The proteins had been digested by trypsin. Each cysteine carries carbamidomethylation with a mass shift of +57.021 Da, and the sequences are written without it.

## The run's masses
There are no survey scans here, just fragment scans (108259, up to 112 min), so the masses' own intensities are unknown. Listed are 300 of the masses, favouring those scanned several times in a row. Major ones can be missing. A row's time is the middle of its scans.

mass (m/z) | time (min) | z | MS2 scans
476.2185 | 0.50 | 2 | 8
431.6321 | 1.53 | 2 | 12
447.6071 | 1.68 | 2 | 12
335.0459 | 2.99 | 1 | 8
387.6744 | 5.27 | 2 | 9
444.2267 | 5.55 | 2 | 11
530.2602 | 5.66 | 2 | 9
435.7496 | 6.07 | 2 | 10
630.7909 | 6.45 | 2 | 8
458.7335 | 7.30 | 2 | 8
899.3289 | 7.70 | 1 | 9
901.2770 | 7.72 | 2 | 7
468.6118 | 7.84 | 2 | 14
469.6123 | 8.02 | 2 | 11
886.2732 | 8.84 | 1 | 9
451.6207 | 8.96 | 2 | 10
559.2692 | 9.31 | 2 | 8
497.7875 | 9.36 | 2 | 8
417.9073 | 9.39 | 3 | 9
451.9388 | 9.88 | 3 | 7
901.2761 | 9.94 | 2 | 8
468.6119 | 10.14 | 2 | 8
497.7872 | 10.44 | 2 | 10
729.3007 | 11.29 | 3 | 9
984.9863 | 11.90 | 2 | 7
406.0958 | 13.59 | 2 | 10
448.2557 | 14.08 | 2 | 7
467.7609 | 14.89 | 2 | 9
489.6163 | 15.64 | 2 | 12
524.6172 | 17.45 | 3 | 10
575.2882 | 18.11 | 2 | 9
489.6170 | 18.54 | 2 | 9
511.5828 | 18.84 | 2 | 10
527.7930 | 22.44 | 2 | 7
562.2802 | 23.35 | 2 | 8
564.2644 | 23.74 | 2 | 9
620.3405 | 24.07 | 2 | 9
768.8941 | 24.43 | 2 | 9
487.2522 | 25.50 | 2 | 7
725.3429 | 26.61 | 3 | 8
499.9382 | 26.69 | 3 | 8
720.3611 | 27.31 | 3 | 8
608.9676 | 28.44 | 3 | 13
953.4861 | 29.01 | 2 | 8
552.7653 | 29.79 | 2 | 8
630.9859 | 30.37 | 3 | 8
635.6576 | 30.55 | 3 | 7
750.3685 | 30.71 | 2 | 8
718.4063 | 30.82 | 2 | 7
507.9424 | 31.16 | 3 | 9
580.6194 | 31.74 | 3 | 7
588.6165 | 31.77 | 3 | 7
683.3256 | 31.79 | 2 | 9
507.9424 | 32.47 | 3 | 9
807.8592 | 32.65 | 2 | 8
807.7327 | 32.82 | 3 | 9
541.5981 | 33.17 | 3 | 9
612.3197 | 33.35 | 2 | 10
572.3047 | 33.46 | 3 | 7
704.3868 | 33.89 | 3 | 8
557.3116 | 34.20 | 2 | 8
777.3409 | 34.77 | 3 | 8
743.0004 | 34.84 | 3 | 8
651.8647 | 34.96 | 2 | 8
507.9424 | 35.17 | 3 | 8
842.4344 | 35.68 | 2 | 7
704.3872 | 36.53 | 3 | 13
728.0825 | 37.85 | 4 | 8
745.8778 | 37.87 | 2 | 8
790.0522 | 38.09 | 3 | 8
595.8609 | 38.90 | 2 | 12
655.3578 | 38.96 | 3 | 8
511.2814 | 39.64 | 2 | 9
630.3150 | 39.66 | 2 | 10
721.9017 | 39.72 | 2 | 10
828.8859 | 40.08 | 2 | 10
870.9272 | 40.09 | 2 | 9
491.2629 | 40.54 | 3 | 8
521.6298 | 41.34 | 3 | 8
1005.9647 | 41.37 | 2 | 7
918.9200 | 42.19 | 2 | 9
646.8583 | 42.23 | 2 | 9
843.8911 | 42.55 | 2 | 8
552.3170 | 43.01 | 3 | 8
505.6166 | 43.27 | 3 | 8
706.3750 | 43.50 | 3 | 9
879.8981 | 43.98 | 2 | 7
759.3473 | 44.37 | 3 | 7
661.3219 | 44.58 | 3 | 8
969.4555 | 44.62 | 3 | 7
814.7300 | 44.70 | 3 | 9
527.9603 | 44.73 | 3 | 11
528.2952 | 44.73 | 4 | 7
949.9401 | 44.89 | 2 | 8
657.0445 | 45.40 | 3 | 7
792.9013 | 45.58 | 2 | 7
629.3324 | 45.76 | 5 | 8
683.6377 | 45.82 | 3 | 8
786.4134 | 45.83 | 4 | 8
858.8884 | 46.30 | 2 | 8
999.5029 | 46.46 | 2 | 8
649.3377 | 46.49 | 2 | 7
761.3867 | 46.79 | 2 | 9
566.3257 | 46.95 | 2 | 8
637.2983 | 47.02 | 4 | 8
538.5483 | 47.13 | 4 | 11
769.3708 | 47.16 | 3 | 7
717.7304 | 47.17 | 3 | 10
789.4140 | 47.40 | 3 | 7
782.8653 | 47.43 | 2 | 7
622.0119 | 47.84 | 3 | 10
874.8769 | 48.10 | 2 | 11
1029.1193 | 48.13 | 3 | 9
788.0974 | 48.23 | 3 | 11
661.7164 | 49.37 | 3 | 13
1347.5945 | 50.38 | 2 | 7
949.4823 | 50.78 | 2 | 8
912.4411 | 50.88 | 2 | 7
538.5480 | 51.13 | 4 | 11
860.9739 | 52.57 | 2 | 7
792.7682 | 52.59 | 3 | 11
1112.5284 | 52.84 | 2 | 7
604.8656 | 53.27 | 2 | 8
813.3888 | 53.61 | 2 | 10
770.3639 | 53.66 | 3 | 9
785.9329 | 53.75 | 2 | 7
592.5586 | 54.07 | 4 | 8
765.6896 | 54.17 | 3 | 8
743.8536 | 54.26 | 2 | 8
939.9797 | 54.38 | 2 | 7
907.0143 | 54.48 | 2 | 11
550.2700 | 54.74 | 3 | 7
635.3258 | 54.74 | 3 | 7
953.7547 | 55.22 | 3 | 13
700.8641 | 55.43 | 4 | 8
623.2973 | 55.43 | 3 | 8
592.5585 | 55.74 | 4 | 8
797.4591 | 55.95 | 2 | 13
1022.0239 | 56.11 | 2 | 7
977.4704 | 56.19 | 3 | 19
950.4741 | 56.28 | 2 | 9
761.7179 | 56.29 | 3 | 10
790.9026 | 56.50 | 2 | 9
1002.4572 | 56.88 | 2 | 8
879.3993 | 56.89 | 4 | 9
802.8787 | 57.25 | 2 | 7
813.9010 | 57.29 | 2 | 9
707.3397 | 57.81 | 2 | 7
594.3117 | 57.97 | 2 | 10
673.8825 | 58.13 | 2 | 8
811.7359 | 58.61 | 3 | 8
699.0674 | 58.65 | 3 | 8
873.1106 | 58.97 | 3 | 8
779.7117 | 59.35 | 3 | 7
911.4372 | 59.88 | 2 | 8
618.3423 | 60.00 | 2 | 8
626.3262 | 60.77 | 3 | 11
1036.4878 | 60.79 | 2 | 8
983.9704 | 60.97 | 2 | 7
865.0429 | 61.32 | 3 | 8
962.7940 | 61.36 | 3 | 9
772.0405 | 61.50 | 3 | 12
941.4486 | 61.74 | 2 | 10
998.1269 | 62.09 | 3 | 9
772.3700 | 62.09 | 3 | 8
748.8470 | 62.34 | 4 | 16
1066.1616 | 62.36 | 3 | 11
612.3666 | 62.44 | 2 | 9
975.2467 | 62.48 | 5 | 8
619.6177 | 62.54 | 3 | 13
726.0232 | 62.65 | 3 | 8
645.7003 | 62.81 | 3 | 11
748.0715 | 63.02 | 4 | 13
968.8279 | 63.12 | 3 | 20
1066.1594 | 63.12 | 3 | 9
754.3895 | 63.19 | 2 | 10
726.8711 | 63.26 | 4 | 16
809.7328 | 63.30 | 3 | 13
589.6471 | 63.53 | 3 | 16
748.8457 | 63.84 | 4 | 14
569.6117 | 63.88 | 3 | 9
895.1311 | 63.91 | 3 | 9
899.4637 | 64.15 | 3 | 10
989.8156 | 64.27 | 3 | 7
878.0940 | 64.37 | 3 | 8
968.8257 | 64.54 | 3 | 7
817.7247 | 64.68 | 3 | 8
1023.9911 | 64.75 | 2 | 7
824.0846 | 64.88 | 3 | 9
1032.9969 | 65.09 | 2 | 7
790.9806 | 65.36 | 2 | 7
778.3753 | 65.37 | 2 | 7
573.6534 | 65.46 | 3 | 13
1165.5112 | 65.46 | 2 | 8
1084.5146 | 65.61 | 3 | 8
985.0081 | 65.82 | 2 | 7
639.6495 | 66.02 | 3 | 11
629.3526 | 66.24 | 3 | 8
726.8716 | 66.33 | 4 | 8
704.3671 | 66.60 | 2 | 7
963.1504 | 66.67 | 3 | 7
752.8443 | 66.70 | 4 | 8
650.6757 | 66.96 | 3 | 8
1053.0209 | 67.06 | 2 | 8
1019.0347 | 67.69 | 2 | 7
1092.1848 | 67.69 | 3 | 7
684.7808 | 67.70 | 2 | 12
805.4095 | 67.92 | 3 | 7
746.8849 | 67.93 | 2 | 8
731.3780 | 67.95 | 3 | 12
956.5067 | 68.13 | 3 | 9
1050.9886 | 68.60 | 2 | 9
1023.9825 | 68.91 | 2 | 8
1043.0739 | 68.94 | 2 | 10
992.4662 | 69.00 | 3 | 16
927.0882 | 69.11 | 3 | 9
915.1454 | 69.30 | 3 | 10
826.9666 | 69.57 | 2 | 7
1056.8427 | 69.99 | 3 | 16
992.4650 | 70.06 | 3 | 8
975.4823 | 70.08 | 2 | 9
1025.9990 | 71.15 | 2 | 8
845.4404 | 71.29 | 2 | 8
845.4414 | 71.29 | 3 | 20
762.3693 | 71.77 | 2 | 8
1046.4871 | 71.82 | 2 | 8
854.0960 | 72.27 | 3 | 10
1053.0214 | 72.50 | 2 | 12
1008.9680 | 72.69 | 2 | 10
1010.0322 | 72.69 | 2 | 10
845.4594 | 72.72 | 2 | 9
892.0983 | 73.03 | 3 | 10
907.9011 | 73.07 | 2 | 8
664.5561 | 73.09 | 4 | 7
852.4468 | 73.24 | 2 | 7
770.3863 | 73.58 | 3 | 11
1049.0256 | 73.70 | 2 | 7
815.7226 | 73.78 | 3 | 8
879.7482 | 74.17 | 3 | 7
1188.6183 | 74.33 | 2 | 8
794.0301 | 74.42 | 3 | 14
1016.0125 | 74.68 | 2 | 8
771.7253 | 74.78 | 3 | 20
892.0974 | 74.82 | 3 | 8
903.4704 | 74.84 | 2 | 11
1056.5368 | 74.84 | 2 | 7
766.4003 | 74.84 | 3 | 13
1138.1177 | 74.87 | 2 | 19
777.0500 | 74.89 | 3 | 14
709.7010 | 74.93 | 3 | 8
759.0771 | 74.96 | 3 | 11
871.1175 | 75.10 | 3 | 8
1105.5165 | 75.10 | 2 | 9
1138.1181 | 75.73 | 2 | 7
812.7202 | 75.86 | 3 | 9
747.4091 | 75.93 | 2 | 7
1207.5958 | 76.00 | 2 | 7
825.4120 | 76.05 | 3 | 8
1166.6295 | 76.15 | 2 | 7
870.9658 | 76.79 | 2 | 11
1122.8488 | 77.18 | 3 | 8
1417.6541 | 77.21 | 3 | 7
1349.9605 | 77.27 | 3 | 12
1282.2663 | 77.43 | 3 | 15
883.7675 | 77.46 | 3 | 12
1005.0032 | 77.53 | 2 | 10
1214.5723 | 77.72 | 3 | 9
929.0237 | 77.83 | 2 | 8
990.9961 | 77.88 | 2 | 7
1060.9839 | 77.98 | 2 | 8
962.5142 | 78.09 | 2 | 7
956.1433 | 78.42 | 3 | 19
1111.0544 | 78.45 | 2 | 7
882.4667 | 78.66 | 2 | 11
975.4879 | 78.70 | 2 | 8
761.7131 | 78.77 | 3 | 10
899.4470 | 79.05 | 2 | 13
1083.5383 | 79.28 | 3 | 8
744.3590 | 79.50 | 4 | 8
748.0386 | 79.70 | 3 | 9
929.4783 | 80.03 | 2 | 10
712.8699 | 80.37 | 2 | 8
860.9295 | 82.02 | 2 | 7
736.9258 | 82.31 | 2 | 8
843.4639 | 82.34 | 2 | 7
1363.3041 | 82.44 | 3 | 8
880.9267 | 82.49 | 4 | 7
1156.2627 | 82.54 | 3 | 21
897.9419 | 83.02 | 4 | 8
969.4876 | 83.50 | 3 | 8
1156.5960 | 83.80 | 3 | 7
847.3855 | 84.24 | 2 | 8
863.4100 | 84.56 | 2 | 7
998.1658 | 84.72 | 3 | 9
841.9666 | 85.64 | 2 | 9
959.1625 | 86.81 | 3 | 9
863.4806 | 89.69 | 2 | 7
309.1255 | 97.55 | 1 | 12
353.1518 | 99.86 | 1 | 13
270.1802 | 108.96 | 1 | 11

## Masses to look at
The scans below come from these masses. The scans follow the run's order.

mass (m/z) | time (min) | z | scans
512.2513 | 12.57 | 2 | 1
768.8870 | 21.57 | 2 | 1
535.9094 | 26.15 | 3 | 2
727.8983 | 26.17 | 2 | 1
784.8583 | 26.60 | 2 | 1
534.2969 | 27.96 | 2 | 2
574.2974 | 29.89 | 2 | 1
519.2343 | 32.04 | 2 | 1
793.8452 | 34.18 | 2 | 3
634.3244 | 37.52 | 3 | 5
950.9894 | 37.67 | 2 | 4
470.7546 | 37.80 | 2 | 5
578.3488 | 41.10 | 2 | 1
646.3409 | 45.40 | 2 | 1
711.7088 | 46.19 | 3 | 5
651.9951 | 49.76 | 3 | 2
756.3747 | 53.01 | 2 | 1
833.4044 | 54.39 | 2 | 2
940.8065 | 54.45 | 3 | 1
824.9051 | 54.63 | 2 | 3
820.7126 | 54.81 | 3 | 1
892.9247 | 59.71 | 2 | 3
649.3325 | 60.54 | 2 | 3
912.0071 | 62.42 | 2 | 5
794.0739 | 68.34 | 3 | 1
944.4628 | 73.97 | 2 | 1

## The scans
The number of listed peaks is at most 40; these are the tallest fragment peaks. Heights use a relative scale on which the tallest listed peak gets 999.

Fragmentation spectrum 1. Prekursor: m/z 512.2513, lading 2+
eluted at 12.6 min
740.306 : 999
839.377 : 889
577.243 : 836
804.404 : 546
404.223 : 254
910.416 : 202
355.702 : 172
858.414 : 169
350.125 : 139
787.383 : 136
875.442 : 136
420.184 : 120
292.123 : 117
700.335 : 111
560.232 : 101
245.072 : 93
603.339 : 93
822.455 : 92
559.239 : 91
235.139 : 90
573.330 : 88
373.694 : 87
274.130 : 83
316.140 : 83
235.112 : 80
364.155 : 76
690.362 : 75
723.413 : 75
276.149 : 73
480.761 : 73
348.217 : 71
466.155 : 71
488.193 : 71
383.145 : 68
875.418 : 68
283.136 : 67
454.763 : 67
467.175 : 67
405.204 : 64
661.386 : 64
Matches:
- LAVYADDEK - 0.99
Peak annotations: y4-H2O at 488.193 | y5-H2O at 559.239 | y5 at 577.243 | y6 at 740.306 | y7 at 839.377 | y8 at 910.416

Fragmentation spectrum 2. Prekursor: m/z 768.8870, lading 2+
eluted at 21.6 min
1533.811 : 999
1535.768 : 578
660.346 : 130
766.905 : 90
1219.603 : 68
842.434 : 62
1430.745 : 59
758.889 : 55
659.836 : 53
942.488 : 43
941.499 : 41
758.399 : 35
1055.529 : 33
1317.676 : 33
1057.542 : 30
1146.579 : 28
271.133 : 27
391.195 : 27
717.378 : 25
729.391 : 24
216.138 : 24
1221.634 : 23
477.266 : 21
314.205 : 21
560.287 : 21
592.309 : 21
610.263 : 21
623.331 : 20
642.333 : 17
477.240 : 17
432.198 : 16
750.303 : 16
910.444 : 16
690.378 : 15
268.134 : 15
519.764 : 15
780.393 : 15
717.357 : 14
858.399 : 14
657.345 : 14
Matches:
- GAYVVSTGEKLPCR - 0.60
- other - 0.40
Peak annotations: b4 at 391.195 | y3 at 432.198 | y11++ at 623.331 | b7-H2O at 660.346 | b8-H2O at 717.357 | y7-NH3 at 842.434 | y8-H2O at 942.488 | y10 at 1146.579

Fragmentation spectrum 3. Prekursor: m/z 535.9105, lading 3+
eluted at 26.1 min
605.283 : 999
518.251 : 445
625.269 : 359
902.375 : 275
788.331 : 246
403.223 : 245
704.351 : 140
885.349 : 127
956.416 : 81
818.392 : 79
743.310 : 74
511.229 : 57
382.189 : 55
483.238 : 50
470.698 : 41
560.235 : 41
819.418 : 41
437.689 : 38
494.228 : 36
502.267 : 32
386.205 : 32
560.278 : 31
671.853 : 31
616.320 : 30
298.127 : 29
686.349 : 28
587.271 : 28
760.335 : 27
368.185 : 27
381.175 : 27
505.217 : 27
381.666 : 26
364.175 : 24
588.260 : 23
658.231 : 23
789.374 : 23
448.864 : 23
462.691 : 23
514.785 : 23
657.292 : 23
Matches:
- MIHENYNVSDLDR - 0.99
Peak annotations: b3-H2O at 364.175 | b3 at 382.189 | y3 at 403.223 | internal IHEN at 494.228 | b4 at 511.229 | y4 at 518.251 | y5-H2O at 587.271 | y5-NH3 at 588.260 | y5 at 605.283 | b5 at 625.269 | y6 at 704.351 | a6 at 760.335 | b6 at 788.331 | y7 at 818.392 | b7-NH3 at 885.349 | b7 at 902.375

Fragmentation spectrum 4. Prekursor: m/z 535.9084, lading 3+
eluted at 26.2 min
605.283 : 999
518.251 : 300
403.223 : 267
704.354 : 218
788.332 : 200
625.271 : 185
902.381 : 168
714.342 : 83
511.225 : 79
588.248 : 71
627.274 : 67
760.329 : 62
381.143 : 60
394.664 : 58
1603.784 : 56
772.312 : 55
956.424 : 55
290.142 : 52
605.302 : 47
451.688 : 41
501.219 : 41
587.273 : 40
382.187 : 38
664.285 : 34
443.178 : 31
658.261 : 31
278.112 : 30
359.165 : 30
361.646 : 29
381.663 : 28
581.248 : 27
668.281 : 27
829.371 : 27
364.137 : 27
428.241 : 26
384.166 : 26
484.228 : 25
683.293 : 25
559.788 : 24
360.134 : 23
Same precursor as scan 3 and at about the same time. Shared peaks include that scan's b4, b5, b6, b7, y3, y4, y5 and y6.
Matches:
- MIHENYNVSDLDR - 0.99
Peak annotations: internal NY at 278.112 | y2 at 290.142 | b3 at 382.187 | b6++ at 394.664 | y3 at 403.223 | b7-NH3++ at 443.178 | b7++ at 451.688 | b8++ at 501.219 | b4 at 511.225 | y4 at 518.251 | y5-H2O at 587.273 | y5-NH3 at 588.248 | y5 at 605.283 | b5 at 625.271 | y6 at 704.354 | b6 at 788.332 | b7 at 902.381

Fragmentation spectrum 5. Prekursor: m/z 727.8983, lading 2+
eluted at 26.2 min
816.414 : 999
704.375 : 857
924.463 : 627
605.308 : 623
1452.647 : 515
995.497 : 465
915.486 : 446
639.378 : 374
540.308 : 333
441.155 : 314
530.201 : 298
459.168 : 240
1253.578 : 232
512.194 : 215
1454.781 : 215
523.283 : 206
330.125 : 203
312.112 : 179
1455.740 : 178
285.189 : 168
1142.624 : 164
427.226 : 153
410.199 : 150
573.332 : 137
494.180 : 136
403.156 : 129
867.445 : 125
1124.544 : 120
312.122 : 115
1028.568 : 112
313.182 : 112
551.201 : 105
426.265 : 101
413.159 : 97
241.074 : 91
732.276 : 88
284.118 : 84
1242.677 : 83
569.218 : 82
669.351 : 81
Matches:
- AAAVNIVPNSTGAAKA - 0.90
Peak annotations: a4 at 285.189 | b4 at 313.182 | b5-NH3 at 410.199 | internal VNIV at 426.265 | b5 at 427.226 | b6-NH3 at 523.283 | b6 at 540.308 | b7 at 639.378 | y9 at 816.414 | y10 at 915.486 | y11 at 1028.568 | y12 at 1142.624 | prec at 1454.781

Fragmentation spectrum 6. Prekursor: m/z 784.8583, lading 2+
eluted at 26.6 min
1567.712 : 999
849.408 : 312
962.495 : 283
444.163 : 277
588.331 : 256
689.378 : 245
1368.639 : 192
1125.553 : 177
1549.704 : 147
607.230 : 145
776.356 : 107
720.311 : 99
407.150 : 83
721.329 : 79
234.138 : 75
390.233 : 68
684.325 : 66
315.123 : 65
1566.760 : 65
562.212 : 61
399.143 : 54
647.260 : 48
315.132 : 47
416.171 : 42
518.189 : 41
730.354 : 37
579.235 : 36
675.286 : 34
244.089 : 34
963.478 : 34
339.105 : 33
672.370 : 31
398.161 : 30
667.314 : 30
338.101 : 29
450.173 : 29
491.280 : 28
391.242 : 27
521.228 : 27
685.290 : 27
Matches:
- AENEYLCTPTGVSK - 0.99
Peak annotations: internal EN at 244.089 | b3 at 315.132 | y4 at 390.233 | internal NEY at 407.150 | y5 at 491.280 | a5 at 579.235 | y6 at 588.331 | b5 at 607.230 | y7 at 689.378 | b6 at 720.311 | y8 at 849.408 | y9 at 962.495 | y10 at 1125.553 | y12 at 1368.639

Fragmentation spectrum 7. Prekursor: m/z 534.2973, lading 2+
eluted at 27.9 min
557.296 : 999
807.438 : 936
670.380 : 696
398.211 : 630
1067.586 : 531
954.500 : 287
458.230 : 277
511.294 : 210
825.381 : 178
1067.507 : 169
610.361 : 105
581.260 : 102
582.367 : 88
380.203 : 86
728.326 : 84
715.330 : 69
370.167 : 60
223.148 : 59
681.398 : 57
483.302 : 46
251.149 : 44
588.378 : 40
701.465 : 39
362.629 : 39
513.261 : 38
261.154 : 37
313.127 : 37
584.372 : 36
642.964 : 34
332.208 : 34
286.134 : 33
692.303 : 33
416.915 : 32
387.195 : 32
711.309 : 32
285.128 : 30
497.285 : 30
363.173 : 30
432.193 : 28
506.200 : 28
Matches:
- LFHIVAPDR - 0.99
Peak annotations: internal HI at 251.149 | b2 at 261.154 | y3-NH3 at 370.167 | b3-H2O at 380.203 | y3 at 387.195 | b3 at 398.211 | y4 at 458.230 | a4 at 483.302 | b4 at 511.294 | y5 at 557.296 | a5 at 582.367 | b5 at 610.361 | y6 at 670.380 | b6 at 681.398 | y7 at 807.438 | y8 at 954.500 | prec at 1067.586

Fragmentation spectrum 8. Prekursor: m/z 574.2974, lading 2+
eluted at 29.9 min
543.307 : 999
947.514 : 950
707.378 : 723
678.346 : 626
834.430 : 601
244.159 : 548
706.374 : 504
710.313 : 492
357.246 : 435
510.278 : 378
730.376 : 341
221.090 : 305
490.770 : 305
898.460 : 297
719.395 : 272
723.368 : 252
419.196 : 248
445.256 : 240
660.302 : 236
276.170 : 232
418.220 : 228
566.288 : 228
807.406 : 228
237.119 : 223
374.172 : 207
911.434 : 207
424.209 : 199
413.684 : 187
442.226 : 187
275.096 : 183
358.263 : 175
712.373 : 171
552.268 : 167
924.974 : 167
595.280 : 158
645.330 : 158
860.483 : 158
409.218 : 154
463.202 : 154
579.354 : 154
Matches:
- AELQYGELPK - 0.99
Peak annotations: y2 at 244.159 | y3 at 357.246 | b4 at 442.226 | y5 at 543.307 | y6 at 706.374 | y7 at 834.430 | y8 at 947.514

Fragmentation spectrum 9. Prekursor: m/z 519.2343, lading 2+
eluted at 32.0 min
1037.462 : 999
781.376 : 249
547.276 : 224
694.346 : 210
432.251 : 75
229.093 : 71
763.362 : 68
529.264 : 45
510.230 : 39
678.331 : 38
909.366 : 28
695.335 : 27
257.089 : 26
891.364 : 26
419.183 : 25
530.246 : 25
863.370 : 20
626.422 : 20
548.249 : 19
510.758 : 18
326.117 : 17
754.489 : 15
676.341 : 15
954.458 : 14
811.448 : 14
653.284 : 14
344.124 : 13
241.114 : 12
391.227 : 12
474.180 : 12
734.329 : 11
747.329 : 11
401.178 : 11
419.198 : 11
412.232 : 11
Matches: none found

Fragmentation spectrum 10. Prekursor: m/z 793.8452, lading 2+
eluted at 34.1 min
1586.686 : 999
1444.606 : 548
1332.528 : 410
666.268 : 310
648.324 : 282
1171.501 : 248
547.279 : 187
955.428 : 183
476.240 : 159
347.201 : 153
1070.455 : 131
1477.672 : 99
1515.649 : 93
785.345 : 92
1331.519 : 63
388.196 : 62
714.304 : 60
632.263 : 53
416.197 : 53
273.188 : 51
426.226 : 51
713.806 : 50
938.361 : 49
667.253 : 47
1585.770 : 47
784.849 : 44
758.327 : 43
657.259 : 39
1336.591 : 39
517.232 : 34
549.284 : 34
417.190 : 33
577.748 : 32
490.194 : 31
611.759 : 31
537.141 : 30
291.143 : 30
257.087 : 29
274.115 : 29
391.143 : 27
Matches:
- AALCTDCFTAEATR - 0.99
Peak annotations: y3 at 347.201 | a4 at 388.196 | b4 at 416.197 | y4 at 476.240 | internal LCTD at 490.194 | b5 at 517.232 | internal CTDC at 537.141 | y5 at 547.279 | y10-NH3++ at 577.748 | b6 at 632.263 | y6 at 648.324 | y11-H2O++ at 657.259 | y11++ at 666.268 | y12-H2O++ at 713.806 | y12-NH3++ at 714.304 | y13++ at 758.327 | prec-H2O++ at 784.849 | prec-NH3++ at 785.345 | y8 at 955.428 | y9 at 1070.455 | y10 at 1171.501 | y11 at 1331.519 | y12 at 1444.606 | y13 at 1515.649 | prec at 1586.686

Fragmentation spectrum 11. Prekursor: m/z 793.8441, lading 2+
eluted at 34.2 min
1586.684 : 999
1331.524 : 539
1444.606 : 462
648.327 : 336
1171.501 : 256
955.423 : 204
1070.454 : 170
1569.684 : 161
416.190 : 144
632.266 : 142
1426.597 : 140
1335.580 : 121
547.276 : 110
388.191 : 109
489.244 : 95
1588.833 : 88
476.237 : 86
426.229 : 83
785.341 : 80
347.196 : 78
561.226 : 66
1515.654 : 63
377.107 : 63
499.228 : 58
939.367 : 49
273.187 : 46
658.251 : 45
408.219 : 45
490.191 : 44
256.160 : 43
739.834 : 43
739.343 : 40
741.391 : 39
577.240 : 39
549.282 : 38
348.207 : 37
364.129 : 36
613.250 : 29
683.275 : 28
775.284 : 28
Same precursor as scan 10 and at about the same time. Shared peaks include scan 10's y5, y6, y8, y9, y10, y11, y12 and y13.
Matches:
- AALCTDCFTAEATR - 0.99
Peak annotations: b3 at 256.160 | y3 at 347.196 | internal CTD at 377.107 | b4 at 416.190 | y4 at 476.237 | internal LCTD at 490.191 | b5-H2O at 499.228 | y5 at 547.276 | y10-H2O++ at 577.240 | b6 at 632.266 | y6 at 648.327 | prec-NH3++ at 785.341 | b8 at 939.367 | y8 at 955.423 | y9 at 1070.454 | y10 at 1171.501 | y11 at 1331.524 | y12-H2O at 1426.597 | y12 at 1444.606 | y13 at 1515.654 | prec at 1586.684

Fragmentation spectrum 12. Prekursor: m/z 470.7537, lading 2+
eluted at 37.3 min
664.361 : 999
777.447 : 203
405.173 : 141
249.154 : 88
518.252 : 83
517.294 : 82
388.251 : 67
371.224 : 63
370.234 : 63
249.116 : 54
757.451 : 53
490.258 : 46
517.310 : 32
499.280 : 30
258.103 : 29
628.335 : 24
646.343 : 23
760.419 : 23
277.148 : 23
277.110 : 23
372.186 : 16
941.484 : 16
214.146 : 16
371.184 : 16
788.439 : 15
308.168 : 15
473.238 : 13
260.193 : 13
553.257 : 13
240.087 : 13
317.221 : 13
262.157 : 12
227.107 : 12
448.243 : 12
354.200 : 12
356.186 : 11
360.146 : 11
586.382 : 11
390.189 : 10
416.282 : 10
Matches:
- YIFEQLK - 0.95
Peak annotations: a2 at 249.154 | y2 at 260.193 | b2 at 277.148 | y3-NH3 at 371.224 | y3 at 388.251 | internal FEQ at 405.173 | y4-H2O at 499.280 | y4 at 517.294 | internal IFEQ at 518.252 | b4 at 553.257 | y5-H2O at 646.343 | y5 at 664.361 | y6-NH3 at 760.419 | y6 at 777.447

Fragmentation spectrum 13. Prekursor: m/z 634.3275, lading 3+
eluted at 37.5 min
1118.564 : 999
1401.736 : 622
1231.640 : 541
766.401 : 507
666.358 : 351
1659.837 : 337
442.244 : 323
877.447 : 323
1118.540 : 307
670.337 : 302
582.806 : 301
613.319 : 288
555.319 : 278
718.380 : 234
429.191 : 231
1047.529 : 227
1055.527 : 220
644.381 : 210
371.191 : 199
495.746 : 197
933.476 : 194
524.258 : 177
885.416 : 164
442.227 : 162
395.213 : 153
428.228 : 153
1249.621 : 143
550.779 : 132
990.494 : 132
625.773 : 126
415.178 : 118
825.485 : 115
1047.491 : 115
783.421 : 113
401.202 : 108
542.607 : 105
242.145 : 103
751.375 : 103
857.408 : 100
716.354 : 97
Matches:
- AAVEEGIIAGGGSAYIHASK - 0.99
Peak annotations: b3 at 242.145 | b4 at 371.191 | y7++ at 395.213 | internal VEEG at 415.178 | y4 at 442.244 | y10++ at 495.746 | y11++ at 524.258 | y12-H2O++ at 550.779 | y5 at 555.319 | b7 at 670.337 | y6 at 718.380 | b8 at 783.421 | y9 at 933.476 | y10 at 990.494 | y11 at 1047.529 | y12 at 1118.564 | y13 at 1231.640 | y15 at 1401.736 | y17 at 1659.837

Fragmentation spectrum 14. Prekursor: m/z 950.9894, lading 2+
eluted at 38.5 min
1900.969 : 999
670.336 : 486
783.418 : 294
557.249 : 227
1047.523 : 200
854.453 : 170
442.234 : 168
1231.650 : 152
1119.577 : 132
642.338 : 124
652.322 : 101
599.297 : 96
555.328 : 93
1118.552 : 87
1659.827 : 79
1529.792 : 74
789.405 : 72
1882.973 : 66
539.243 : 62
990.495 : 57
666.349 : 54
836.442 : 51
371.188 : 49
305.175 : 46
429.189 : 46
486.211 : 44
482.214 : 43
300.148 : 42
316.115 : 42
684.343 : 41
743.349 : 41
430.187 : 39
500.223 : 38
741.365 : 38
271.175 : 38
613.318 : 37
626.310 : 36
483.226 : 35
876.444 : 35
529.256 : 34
Same neutral mass as scan 13, in a different charge state. Shared peaks include that scan's b8, y4, y5, y10, y11, y12, y13 and y17.
Matches:
- AAVEEGIIAGGGSAYIHASK - 0.99
Peak annotations: y3 at 305.175 | internal EEG at 316.115 | b4 at 371.188 | y4 at 442.234 | b5-H2O at 482.214 | b5 at 500.223 | a6 at 529.256 | b6-H2O at 539.243 | y5 at 555.328 | b6 at 557.249 | a7 at 642.338 | b7-H2O at 652.322 | b7 at 670.336 | b8 at 783.418 | y7 at 789.405 | b9-H2O at 836.442 | b9 at 854.453 | y8 at 876.444 | y10 at 990.495 | y11 at 1047.523 | y12 at 1118.552 | y13 at 1231.650 | y17 at 1659.827 | prec at 1900.969

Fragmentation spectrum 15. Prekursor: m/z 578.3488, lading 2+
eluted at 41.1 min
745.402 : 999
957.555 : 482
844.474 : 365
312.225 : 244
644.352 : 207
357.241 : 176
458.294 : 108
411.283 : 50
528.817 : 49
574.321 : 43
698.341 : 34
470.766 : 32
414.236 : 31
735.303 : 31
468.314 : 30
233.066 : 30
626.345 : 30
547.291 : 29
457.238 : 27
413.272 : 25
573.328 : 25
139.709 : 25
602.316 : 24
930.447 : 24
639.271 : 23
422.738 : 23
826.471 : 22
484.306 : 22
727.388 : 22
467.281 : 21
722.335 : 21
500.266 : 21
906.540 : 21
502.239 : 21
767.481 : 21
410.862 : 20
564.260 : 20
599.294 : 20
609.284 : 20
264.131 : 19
Matches:
- VVLVTADTPLK - 0.99
Peak annotations: b3 at 312.225 | y3 at 357.241 | internal VLVT at 413.272 | y8-NH3++ at 414.236 | y8++ at 422.738 | y4 at 458.294 | y9-NH3++ at 470.766 | y10++ at 528.817 | y5 at 573.328 | y6-H2O at 626.345 | y6 at 644.352 | y7-H2O at 727.388 | y7 at 745.402 | y8-H2O at 826.471 | y8 at 844.474 | y9 at 957.555

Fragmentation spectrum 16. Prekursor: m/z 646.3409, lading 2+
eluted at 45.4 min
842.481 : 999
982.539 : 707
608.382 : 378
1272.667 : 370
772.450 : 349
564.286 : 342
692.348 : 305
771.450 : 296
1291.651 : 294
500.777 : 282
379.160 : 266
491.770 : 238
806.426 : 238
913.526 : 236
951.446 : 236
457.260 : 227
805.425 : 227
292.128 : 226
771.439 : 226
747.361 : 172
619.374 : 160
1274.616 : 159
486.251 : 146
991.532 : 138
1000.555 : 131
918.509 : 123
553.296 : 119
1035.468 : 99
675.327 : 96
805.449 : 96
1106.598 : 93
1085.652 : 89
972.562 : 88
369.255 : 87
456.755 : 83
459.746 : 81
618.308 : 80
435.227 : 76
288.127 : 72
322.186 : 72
Matches:
- LRVPAAYAASLC - 0.99
Peak annotations: y2 at 292.128 | b3 at 369.255 | y3 at 379.160 | b9++ at 457.260 | b10-H2O++ at 491.770 | b10++ at 500.777 | b6 at 608.382 | b7 at 771.450 | b8 at 842.481 | b9 at 913.526 | b10-H2O at 982.539 | b10 at 1000.555

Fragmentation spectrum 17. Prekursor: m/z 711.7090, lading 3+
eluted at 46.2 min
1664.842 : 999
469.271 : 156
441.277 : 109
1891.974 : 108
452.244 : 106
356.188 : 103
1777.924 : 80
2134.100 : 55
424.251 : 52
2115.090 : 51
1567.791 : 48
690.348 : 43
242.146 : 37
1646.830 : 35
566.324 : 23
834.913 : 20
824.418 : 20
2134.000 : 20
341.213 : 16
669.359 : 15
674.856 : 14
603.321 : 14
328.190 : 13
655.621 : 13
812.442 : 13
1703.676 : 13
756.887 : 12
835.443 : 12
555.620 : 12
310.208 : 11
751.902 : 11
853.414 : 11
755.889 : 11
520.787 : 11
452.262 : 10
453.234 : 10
Matches:
- GALNIPGYRPAGIYSAGTAQR - 0.90
Peak annotations: b3 at 242.146 | b4 at 356.188 | a5 at 441.277 | b5-NH3 at 452.244 | b5 at 469.271 | b6 at 566.324 | y6 at 603.321 | y7 at 690.348 | y14++ at 755.889 | b15-H2O++ at 756.887 | y16-NH3++ at 824.418 | y8 at 853.414 | y15 at 1567.791 | y16-H2O at 1646.830 | y16 at 1664.842 | y17 at 1777.924 | y18 at 1891.974

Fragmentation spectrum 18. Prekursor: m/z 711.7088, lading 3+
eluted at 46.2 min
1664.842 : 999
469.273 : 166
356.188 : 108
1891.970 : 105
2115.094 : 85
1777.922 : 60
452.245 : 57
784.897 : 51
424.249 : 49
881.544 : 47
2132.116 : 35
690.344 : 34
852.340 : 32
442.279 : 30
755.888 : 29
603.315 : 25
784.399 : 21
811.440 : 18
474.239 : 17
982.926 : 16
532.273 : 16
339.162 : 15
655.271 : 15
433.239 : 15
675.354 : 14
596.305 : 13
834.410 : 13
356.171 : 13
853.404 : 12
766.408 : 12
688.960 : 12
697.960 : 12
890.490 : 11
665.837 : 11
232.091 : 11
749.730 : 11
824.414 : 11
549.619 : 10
The same precursor as scan 17 and at about the same time. The peaks in common include that scan's b5, y6, y7, y8, y14++, y16, y17 and y18.
Matches:
- GALNIPGYRPAGIYSAGTAQR - 0.99
Peak annotations: b4-NH3 at 339.162 | b4 at 356.188 | b5-NH3 at 452.245 | b5 at 469.273 | internal PGYR at 474.239 | y5 at 532.273 | y12++ at 596.305 | y6 at 603.315 | y13-NH3++ at 665.837 | y7 at 690.344 | y14++ at 755.888 | y15++ at 784.399 | y16-NH3++ at 824.414 | y8 at 853.404 | y16 at 1664.842 | y17 at 1777.922 | y18 at 1891.970

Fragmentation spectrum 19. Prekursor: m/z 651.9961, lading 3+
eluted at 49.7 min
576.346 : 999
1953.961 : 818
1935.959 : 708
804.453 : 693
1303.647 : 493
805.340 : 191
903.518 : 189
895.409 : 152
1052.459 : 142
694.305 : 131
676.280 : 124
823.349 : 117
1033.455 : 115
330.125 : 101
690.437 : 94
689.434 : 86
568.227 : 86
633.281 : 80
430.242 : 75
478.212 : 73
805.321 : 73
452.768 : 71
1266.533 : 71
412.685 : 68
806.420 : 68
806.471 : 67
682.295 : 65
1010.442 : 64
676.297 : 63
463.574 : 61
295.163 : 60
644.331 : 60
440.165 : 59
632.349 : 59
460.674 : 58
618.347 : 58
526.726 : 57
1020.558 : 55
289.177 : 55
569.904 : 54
Matches:
- ETDKGYELDVDLPGFKK - 0.90
Peak annotations: internal PGFK at 430.242 | y5 at 576.346 | b11++ at 633.281 | b6-H2O at 676.297 | y6 at 689.434 | b6 at 694.305 | y7 at 804.453 | b7-H2O at 805.340 | b7 at 823.349 | y8 at 903.518 | b9-H2O at 1033.455

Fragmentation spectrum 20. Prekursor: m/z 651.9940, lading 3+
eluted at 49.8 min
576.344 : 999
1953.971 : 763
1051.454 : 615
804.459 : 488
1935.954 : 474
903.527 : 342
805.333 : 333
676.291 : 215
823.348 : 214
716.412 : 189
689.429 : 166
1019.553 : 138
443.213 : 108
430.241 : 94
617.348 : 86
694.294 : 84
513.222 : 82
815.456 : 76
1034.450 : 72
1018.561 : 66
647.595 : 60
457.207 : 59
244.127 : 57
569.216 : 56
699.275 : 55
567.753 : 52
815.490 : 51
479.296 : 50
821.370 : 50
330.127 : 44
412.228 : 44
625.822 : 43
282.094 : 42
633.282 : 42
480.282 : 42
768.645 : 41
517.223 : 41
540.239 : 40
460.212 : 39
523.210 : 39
Same precursor as scan 19 and at about the same time. Shared peaks include scan 19's b6, b7, b11++, y5, y6, y7 and y8.
Matches:
- ETDKGYELDVDLPGFKK - 0.99
Peak annotations: internal DK at 244.127 | internal DVD at 330.127 | internal PGFK at 430.241 | internal LDVD at 443.213 | b8-NH3++ at 460.212 | y4 at 479.296 | b5-H2O at 513.222 | b9-H2O++ at 517.223 | y5 at 576.344 | b11++ at 633.282 | b6-H2O at 676.291 | y6 at 689.429 | b6 at 694.294 | y7 at 804.459 | b7-H2O at 805.333 | b7 at 823.348 | y8 at 903.527 | y9 at 1018.561 | b9-NH3 at 1034.450 | b9 at 1051.454 | prec at 1953.971

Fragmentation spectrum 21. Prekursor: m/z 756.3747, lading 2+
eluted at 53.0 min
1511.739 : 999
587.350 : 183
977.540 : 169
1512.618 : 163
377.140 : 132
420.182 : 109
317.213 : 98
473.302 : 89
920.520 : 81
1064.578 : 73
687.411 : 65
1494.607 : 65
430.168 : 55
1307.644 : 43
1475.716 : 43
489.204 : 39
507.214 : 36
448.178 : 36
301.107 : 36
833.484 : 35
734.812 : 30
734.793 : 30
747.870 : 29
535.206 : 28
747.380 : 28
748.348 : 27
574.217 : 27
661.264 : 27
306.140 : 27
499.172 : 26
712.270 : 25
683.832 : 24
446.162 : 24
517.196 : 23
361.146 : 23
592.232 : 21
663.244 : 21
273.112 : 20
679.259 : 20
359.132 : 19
Matches:
- FGGDASGSFVNGVLGK - 0.99
Peak annotations: y3 at 317.213 | b4-H2O at 359.132 | b4 at 377.140 | a5 at 420.182 | b5-H2O at 430.168 | b5 at 448.178 | y5 at 473.302 | a6 at 507.214 | b6-H2O at 517.196 | b6 at 535.206 | b7-H2O at 574.217 | y6 at 587.350 | b7 at 592.232 | b8-H2O at 661.264 | b8 at 679.259 | prec-H2O++ at 747.380 | prec-NH3++ at 747.870 | y8 at 833.484 | y9 at 920.520 | y10 at 977.540 | y11 at 1064.578 | y14 at 1307.644 | prec at 1511.739

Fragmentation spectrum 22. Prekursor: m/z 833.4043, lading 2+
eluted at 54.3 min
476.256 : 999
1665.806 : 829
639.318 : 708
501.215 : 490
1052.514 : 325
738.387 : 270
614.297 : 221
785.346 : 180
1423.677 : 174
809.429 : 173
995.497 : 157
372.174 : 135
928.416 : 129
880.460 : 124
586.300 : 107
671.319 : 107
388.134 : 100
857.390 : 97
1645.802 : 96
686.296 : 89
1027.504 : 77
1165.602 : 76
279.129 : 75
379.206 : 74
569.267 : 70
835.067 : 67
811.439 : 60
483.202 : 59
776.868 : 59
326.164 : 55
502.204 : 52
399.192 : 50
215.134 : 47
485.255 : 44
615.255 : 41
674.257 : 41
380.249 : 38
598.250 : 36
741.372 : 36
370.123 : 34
Matches:
- IEEELGDAAVYPGFR - 0.99
Peak annotations: a2 at 215.134 | internal EEE-H2O at 370.123 | b3 at 372.174 | y3 at 379.206 | internal EEE at 388.134 | y4 at 476.256 | b4-H2O at 483.202 | b4 at 501.215 | a5 at 586.300 | b5 at 614.297 | y5 at 639.318 | b6 at 671.319 | y6 at 738.387 | y14++ at 776.868 | y7 at 809.429 | b8 at 857.390 | y8 at 880.460 | b9 at 928.416 | y9 at 995.497 | b10 at 1027.504 | y10 at 1052.514 | y11 at 1165.602 | y13 at 1423.677 | prec at 1665.806

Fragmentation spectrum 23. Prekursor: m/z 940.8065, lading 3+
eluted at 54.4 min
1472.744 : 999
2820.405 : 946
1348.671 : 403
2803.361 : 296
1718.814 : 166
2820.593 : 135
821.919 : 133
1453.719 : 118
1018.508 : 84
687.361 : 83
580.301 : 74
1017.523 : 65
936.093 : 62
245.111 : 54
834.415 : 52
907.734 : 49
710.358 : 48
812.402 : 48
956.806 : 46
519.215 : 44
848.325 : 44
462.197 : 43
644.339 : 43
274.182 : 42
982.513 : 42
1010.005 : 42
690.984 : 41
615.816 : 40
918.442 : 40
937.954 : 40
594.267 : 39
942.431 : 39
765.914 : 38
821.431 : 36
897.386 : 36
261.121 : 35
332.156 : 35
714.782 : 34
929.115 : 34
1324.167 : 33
Matches:
- AAYSSGKPALGVGAGNAPAYVDSDVDIVR - 0.90
Peak annotations: y2 at 274.182 | internal PAY at 332.156 | b5-H2O at 462.197 | b6-H2O at 519.215 | b13++ at 580.301 | b14++ at 615.816 | b15++ at 644.339 | y13++ at 710.358 | b19-NH3++ at 812.402 | y8 at 918.442 | y19++ at 937.954 | y9 at 1017.523 | y12 at 1348.671 | b17 at 1472.744 | y17 at 1718.814

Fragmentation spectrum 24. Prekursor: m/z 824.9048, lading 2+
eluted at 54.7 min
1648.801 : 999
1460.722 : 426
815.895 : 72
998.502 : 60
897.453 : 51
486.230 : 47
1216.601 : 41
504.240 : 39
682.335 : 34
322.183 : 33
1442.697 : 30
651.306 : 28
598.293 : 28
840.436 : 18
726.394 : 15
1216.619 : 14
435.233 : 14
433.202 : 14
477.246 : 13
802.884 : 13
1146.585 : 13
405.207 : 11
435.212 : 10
Matches:
- TSPFAFTGNKFEFR - 0.99
Peak annotations: y2 at 322.183 | a4 at 405.207 | b4 at 433.202 | b5-H2O at 486.230 | b5 at 504.240 | y4 at 598.293 | b6 at 651.306 | y11++ at 682.335 | y5 at 726.394 | prec-H2O++ at 815.895 | y6 at 840.436 | y7 at 897.453 | y8 at 998.502 | y10 at 1216.619 | y12-H2O at 1442.697 | y12 at 1460.722 | prec at 1648.801

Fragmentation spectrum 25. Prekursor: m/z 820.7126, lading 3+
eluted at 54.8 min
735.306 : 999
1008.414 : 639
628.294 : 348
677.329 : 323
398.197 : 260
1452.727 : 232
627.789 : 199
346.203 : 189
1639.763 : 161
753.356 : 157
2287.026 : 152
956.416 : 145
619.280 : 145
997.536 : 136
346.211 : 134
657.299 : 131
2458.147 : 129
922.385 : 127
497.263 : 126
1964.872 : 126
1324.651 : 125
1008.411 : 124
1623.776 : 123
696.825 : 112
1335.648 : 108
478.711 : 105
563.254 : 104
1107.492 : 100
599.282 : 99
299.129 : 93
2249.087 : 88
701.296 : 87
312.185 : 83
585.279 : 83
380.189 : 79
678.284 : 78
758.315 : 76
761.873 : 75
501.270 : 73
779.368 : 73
Matches:
- SGGPVVCNGQLQGVVSWGDGCAQK - 0.90
Peak annotations: b4 at 299.129 | y3 at 346.211 | b5-H2O at 380.189 | b5 at 398.197 | b6 at 497.263 | y5 at 563.254 | b7 at 657.299 | y6 at 678.284 | y7 at 735.306 | b10 at 956.416 | y9 at 1008.414 | y10 at 1107.492 | b14-H2O at 1335.648 | b15 at 1452.727

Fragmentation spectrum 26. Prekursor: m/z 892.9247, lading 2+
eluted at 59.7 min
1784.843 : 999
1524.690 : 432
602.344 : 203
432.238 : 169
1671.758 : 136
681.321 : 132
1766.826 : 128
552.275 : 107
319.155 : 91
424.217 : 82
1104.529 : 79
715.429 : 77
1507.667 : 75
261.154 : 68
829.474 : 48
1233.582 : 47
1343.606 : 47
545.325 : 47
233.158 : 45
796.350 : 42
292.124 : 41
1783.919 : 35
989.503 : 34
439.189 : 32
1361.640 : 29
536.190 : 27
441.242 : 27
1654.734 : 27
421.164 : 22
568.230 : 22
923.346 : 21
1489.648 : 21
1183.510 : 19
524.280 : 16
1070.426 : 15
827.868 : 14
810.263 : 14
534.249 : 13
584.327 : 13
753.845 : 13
Matches:
- IFYQEDCNLGLLDGK - 0.99
Peak annotations: b2 at 261.154 | y3 at 319.155 | b3 at 424.217 | y4 at 432.238 | a4 at 524.280 | y5 at 545.325 | b4 at 552.275 | y6-H2O at 584.327 | y6 at 602.344 | b5 at 681.321 | y7 at 715.429 | y13-H2O++ at 753.845 | b6 at 796.350 | y14-NH3++ at 827.868 | y8 at 829.474 | y9 at 989.503 | b8 at 1070.426 | y10 at 1104.529 | b9 at 1183.510 | y11 at 1233.582 | y12-H2O at 1343.606 | y12 at 1361.640 | y13-NH3 at 1507.667 | y13 at 1524.690 | y14-NH3 at 1654.734 | y14 at 1671.758 | prec at 1784.843

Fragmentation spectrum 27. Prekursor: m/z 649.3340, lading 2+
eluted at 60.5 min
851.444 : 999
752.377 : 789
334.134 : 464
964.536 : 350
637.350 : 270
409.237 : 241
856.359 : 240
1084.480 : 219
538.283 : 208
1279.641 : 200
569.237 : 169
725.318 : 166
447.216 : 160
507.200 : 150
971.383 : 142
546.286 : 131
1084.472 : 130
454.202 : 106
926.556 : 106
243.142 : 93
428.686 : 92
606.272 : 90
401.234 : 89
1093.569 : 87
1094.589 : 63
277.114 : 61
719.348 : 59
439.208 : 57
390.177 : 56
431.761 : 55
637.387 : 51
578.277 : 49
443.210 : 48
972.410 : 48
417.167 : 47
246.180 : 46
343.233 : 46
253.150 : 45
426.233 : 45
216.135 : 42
Matches:
- GFELVDVEYVK - 0.99
Peak annotations: y2 at 246.180 | internal FE at 277.114 | b3 at 334.134 | y3 at 409.237 | y7++ at 426.233 | internal VDVE at 443.210 | b4 at 447.216 | internal DVEY at 507.200 | y4 at 538.283 | b5 at 546.286 | y5 at 637.350 | y6 at 752.377 | y7 at 851.444 | y8 at 964.536 | y9 at 1093.569
Apparently also in the isolation window: TLLDMGVDCFK (2+), giving y4 at 569.237 | y6 at 725.318 | y7 at 856.359 | y8 at 971.383 | y9 at 1084.472

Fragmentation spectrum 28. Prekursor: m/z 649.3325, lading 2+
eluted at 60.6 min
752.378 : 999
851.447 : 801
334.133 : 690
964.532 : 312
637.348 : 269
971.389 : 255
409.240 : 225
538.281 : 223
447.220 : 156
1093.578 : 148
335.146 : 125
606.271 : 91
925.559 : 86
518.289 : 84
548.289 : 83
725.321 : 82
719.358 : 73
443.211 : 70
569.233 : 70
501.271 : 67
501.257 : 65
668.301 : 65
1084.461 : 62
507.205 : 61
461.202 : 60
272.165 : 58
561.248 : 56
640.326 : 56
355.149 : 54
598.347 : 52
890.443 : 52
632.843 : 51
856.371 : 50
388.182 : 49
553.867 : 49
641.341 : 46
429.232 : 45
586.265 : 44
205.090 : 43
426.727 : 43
Same precursor as scan 27 and at about the same time. The peaks in common include scan 27's b4, y3, y4, y5, y6, y7, y8 and y9.
Matches:
- GFELVDVEYVK - 0.99
Peak annotations: b3 at 334.133 | y3 at 409.240 | internal VDVE at 443.211 | b4 at 447.220 | internal DVEY at 507.205 | y4 at 538.281 | y5 at 637.348 | prec-H2O++ at 640.326 | y6 at 752.378 | y7 at 851.447 | y8 at 964.532 | y9 at 1093.578
Apparently also in the isolation window: TLLDMGVDCFK (2+), giving y4 at 569.233 | y5 at 668.301 | y6 at 725.321 | y8 at 971.389

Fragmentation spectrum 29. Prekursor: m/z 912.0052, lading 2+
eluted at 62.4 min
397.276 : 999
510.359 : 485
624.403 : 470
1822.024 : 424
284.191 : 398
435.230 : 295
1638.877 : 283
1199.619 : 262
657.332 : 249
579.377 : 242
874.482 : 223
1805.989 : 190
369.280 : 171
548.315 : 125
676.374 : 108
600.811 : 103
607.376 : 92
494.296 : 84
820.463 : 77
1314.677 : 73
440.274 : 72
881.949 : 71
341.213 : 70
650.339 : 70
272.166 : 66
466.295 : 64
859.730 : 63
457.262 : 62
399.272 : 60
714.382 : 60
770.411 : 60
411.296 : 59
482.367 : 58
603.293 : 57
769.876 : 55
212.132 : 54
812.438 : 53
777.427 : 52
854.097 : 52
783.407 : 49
Matches:
- AIVIINPNNPTGALYPR - 0.99
Peak annotations: y2 at 272.166 | b3 at 284.191 | internal IIN at 341.213 | a4 at 369.280 | b4 at 397.276 | y3 at 435.230 | a5 at 482.367 | b5 at 510.359 | y4 at 548.315 | b6-NH3 at 607.376 | b6 at 624.403 | y12++ at 657.332 | y6 at 676.374 | y14++ at 770.411 | y7 at 777.427 | y8 at 874.482 | y11 at 1199.619 | y15 at 1638.877

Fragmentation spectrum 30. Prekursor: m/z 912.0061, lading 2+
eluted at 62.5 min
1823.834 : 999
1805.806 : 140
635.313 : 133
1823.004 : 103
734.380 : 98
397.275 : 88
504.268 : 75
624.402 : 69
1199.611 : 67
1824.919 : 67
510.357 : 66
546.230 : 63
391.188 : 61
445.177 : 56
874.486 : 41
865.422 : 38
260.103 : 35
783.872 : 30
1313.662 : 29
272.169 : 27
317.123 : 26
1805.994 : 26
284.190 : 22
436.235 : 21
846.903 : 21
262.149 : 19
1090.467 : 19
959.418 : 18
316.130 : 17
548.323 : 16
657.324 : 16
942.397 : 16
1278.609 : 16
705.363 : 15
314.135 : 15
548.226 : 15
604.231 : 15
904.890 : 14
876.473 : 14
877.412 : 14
The same precursor as scan 29 and at about the same time. Recurring here: scan 29's b4, b5, b6, y2, y4, y8, y11 and y12++.
Matches:
- AIVIINPNNPTGALYPR - 0.90
Peak annotations: y2 at 272.169 | b3 at 284.190 | b4 at 397.275 | b5 at 510.357 | y4 at 548.323 | b6 at 624.402 | y12++ at 657.324 | y13-NH3++ at 705.363 | y8 at 874.486 | y16++ at 876.473 | y11 at 1199.611 | y12 at 1313.662 | prec at 1823.004
Apparently also in the isolation window: MQGQTGENLMVMLESR (2+), giving b2 at 260.103 | y2 at 262.149 | b3 at 317.123 | y3 at 391.188 | b5 at 546.230 | y5 at 635.313 | y6 at 734.380 | y7 at 865.422 | b9 at 959.418 | y11 at 1278.609

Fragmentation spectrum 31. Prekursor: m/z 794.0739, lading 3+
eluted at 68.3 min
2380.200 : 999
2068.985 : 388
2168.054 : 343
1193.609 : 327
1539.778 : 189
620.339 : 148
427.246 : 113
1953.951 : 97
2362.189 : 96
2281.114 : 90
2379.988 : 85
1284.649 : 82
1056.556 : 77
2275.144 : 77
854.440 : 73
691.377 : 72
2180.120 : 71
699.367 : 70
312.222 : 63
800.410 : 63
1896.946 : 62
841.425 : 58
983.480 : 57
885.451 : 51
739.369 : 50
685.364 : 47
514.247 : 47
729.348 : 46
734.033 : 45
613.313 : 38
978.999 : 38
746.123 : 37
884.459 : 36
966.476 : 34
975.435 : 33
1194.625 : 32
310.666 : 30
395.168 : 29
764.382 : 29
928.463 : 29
Matches:
- VLVDGEDISKMPIEYAPQFTK - 0.99
Peak annotations: b3 at 312.222 | b6 at 613.313 | y5 at 620.339 | y6 at 691.377 | b13++ at 699.367 | b8 at 841.425 | y7 at 854.440 | y15++ at 884.459 | b9 at 928.463 | y8 at 983.480 | b10 at 1056.556 | y10 at 1193.609 | b12 at 1284.649 | y13 at 1539.778 | y16 at 1896.946 | y17 at 1953.951 | y18 at 2068.985 | y19 at 2168.054 | y20 at 2281.114 | prec at 2380.200

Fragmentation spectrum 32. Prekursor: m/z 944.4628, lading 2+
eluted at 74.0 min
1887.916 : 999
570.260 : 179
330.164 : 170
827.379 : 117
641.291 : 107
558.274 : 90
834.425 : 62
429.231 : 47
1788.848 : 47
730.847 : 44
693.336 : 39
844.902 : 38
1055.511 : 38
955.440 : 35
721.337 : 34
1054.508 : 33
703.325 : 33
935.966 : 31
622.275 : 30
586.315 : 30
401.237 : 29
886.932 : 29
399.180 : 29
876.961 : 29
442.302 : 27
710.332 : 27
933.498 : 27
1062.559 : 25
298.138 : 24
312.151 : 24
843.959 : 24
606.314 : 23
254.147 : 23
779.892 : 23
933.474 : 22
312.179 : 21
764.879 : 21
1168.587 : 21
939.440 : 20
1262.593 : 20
Matches:
- VTEVEYIVQWAEEHR - 0.99
Peak annotations: b3-H2O at 312.151 | y2 at 312.179 | b3 at 330.164 | a4 at 401.237 | b4 at 429.231 | b5 at 558.274 | y4 at 570.260 | y5 at 641.291 | b6-H2O at 703.325 | b6 at 721.337 | y12++ at 779.892 | y6 at 827.379 | b7 at 834.425 | b8 at 933.498 | prec-NH3++ at 935.966 | y7 at 955.440 | y8 at 1054.508 | y8 13C at 1055.511 | y14 at 1788.848 | prec at 1887.916

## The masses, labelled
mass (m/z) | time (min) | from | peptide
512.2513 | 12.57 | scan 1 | LAVYADDEK
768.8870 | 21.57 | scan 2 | GAYVVSTGEKLPCR (uncertain)
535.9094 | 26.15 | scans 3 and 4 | MIHENYNVSDLDR
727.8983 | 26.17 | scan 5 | AAAVNIVPNSTGAAKA
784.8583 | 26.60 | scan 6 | AENEYLCTPTGVSK
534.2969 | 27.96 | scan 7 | LFHIVAPDR
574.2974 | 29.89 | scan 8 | AELQYGELPK
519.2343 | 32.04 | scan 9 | unknown
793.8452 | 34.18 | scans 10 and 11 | AALCTDCFTAEATR
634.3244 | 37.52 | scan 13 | AAVEEGIIAGGGSAYIHASK
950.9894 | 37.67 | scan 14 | AAVEEGIIAGGGSAYIHASK
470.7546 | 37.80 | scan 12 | YIFEQLK
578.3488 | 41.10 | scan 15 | VVLVTADTPLK
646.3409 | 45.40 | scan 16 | LRVPAAYAASLC
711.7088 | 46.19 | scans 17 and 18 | GALNIPGYRPAGIYSAGTAQR
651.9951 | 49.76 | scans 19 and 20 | ETDKGYELDVDLPGFKK
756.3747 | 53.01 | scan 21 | FGGDASGSFVNGVLGK
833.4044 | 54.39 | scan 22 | IEEELGDAAVYPGFR
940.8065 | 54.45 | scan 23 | AAYSSGKPALGVGAGNAPAYVDSDVDIVR
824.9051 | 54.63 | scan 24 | TSPFAFTGNKFEFR
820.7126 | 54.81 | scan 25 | SGGPVVCNGQLQGVVSWGDGCAQK
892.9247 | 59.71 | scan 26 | IFYQEDCNLGLLDGK
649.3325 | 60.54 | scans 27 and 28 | GFELVDVEYVK
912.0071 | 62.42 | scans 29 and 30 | AIVIINPNNPTGALYPR
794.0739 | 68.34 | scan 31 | VLVDGEDISKMPIEYAPQFTK
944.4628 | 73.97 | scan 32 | VTEVEYIVQWAEEHR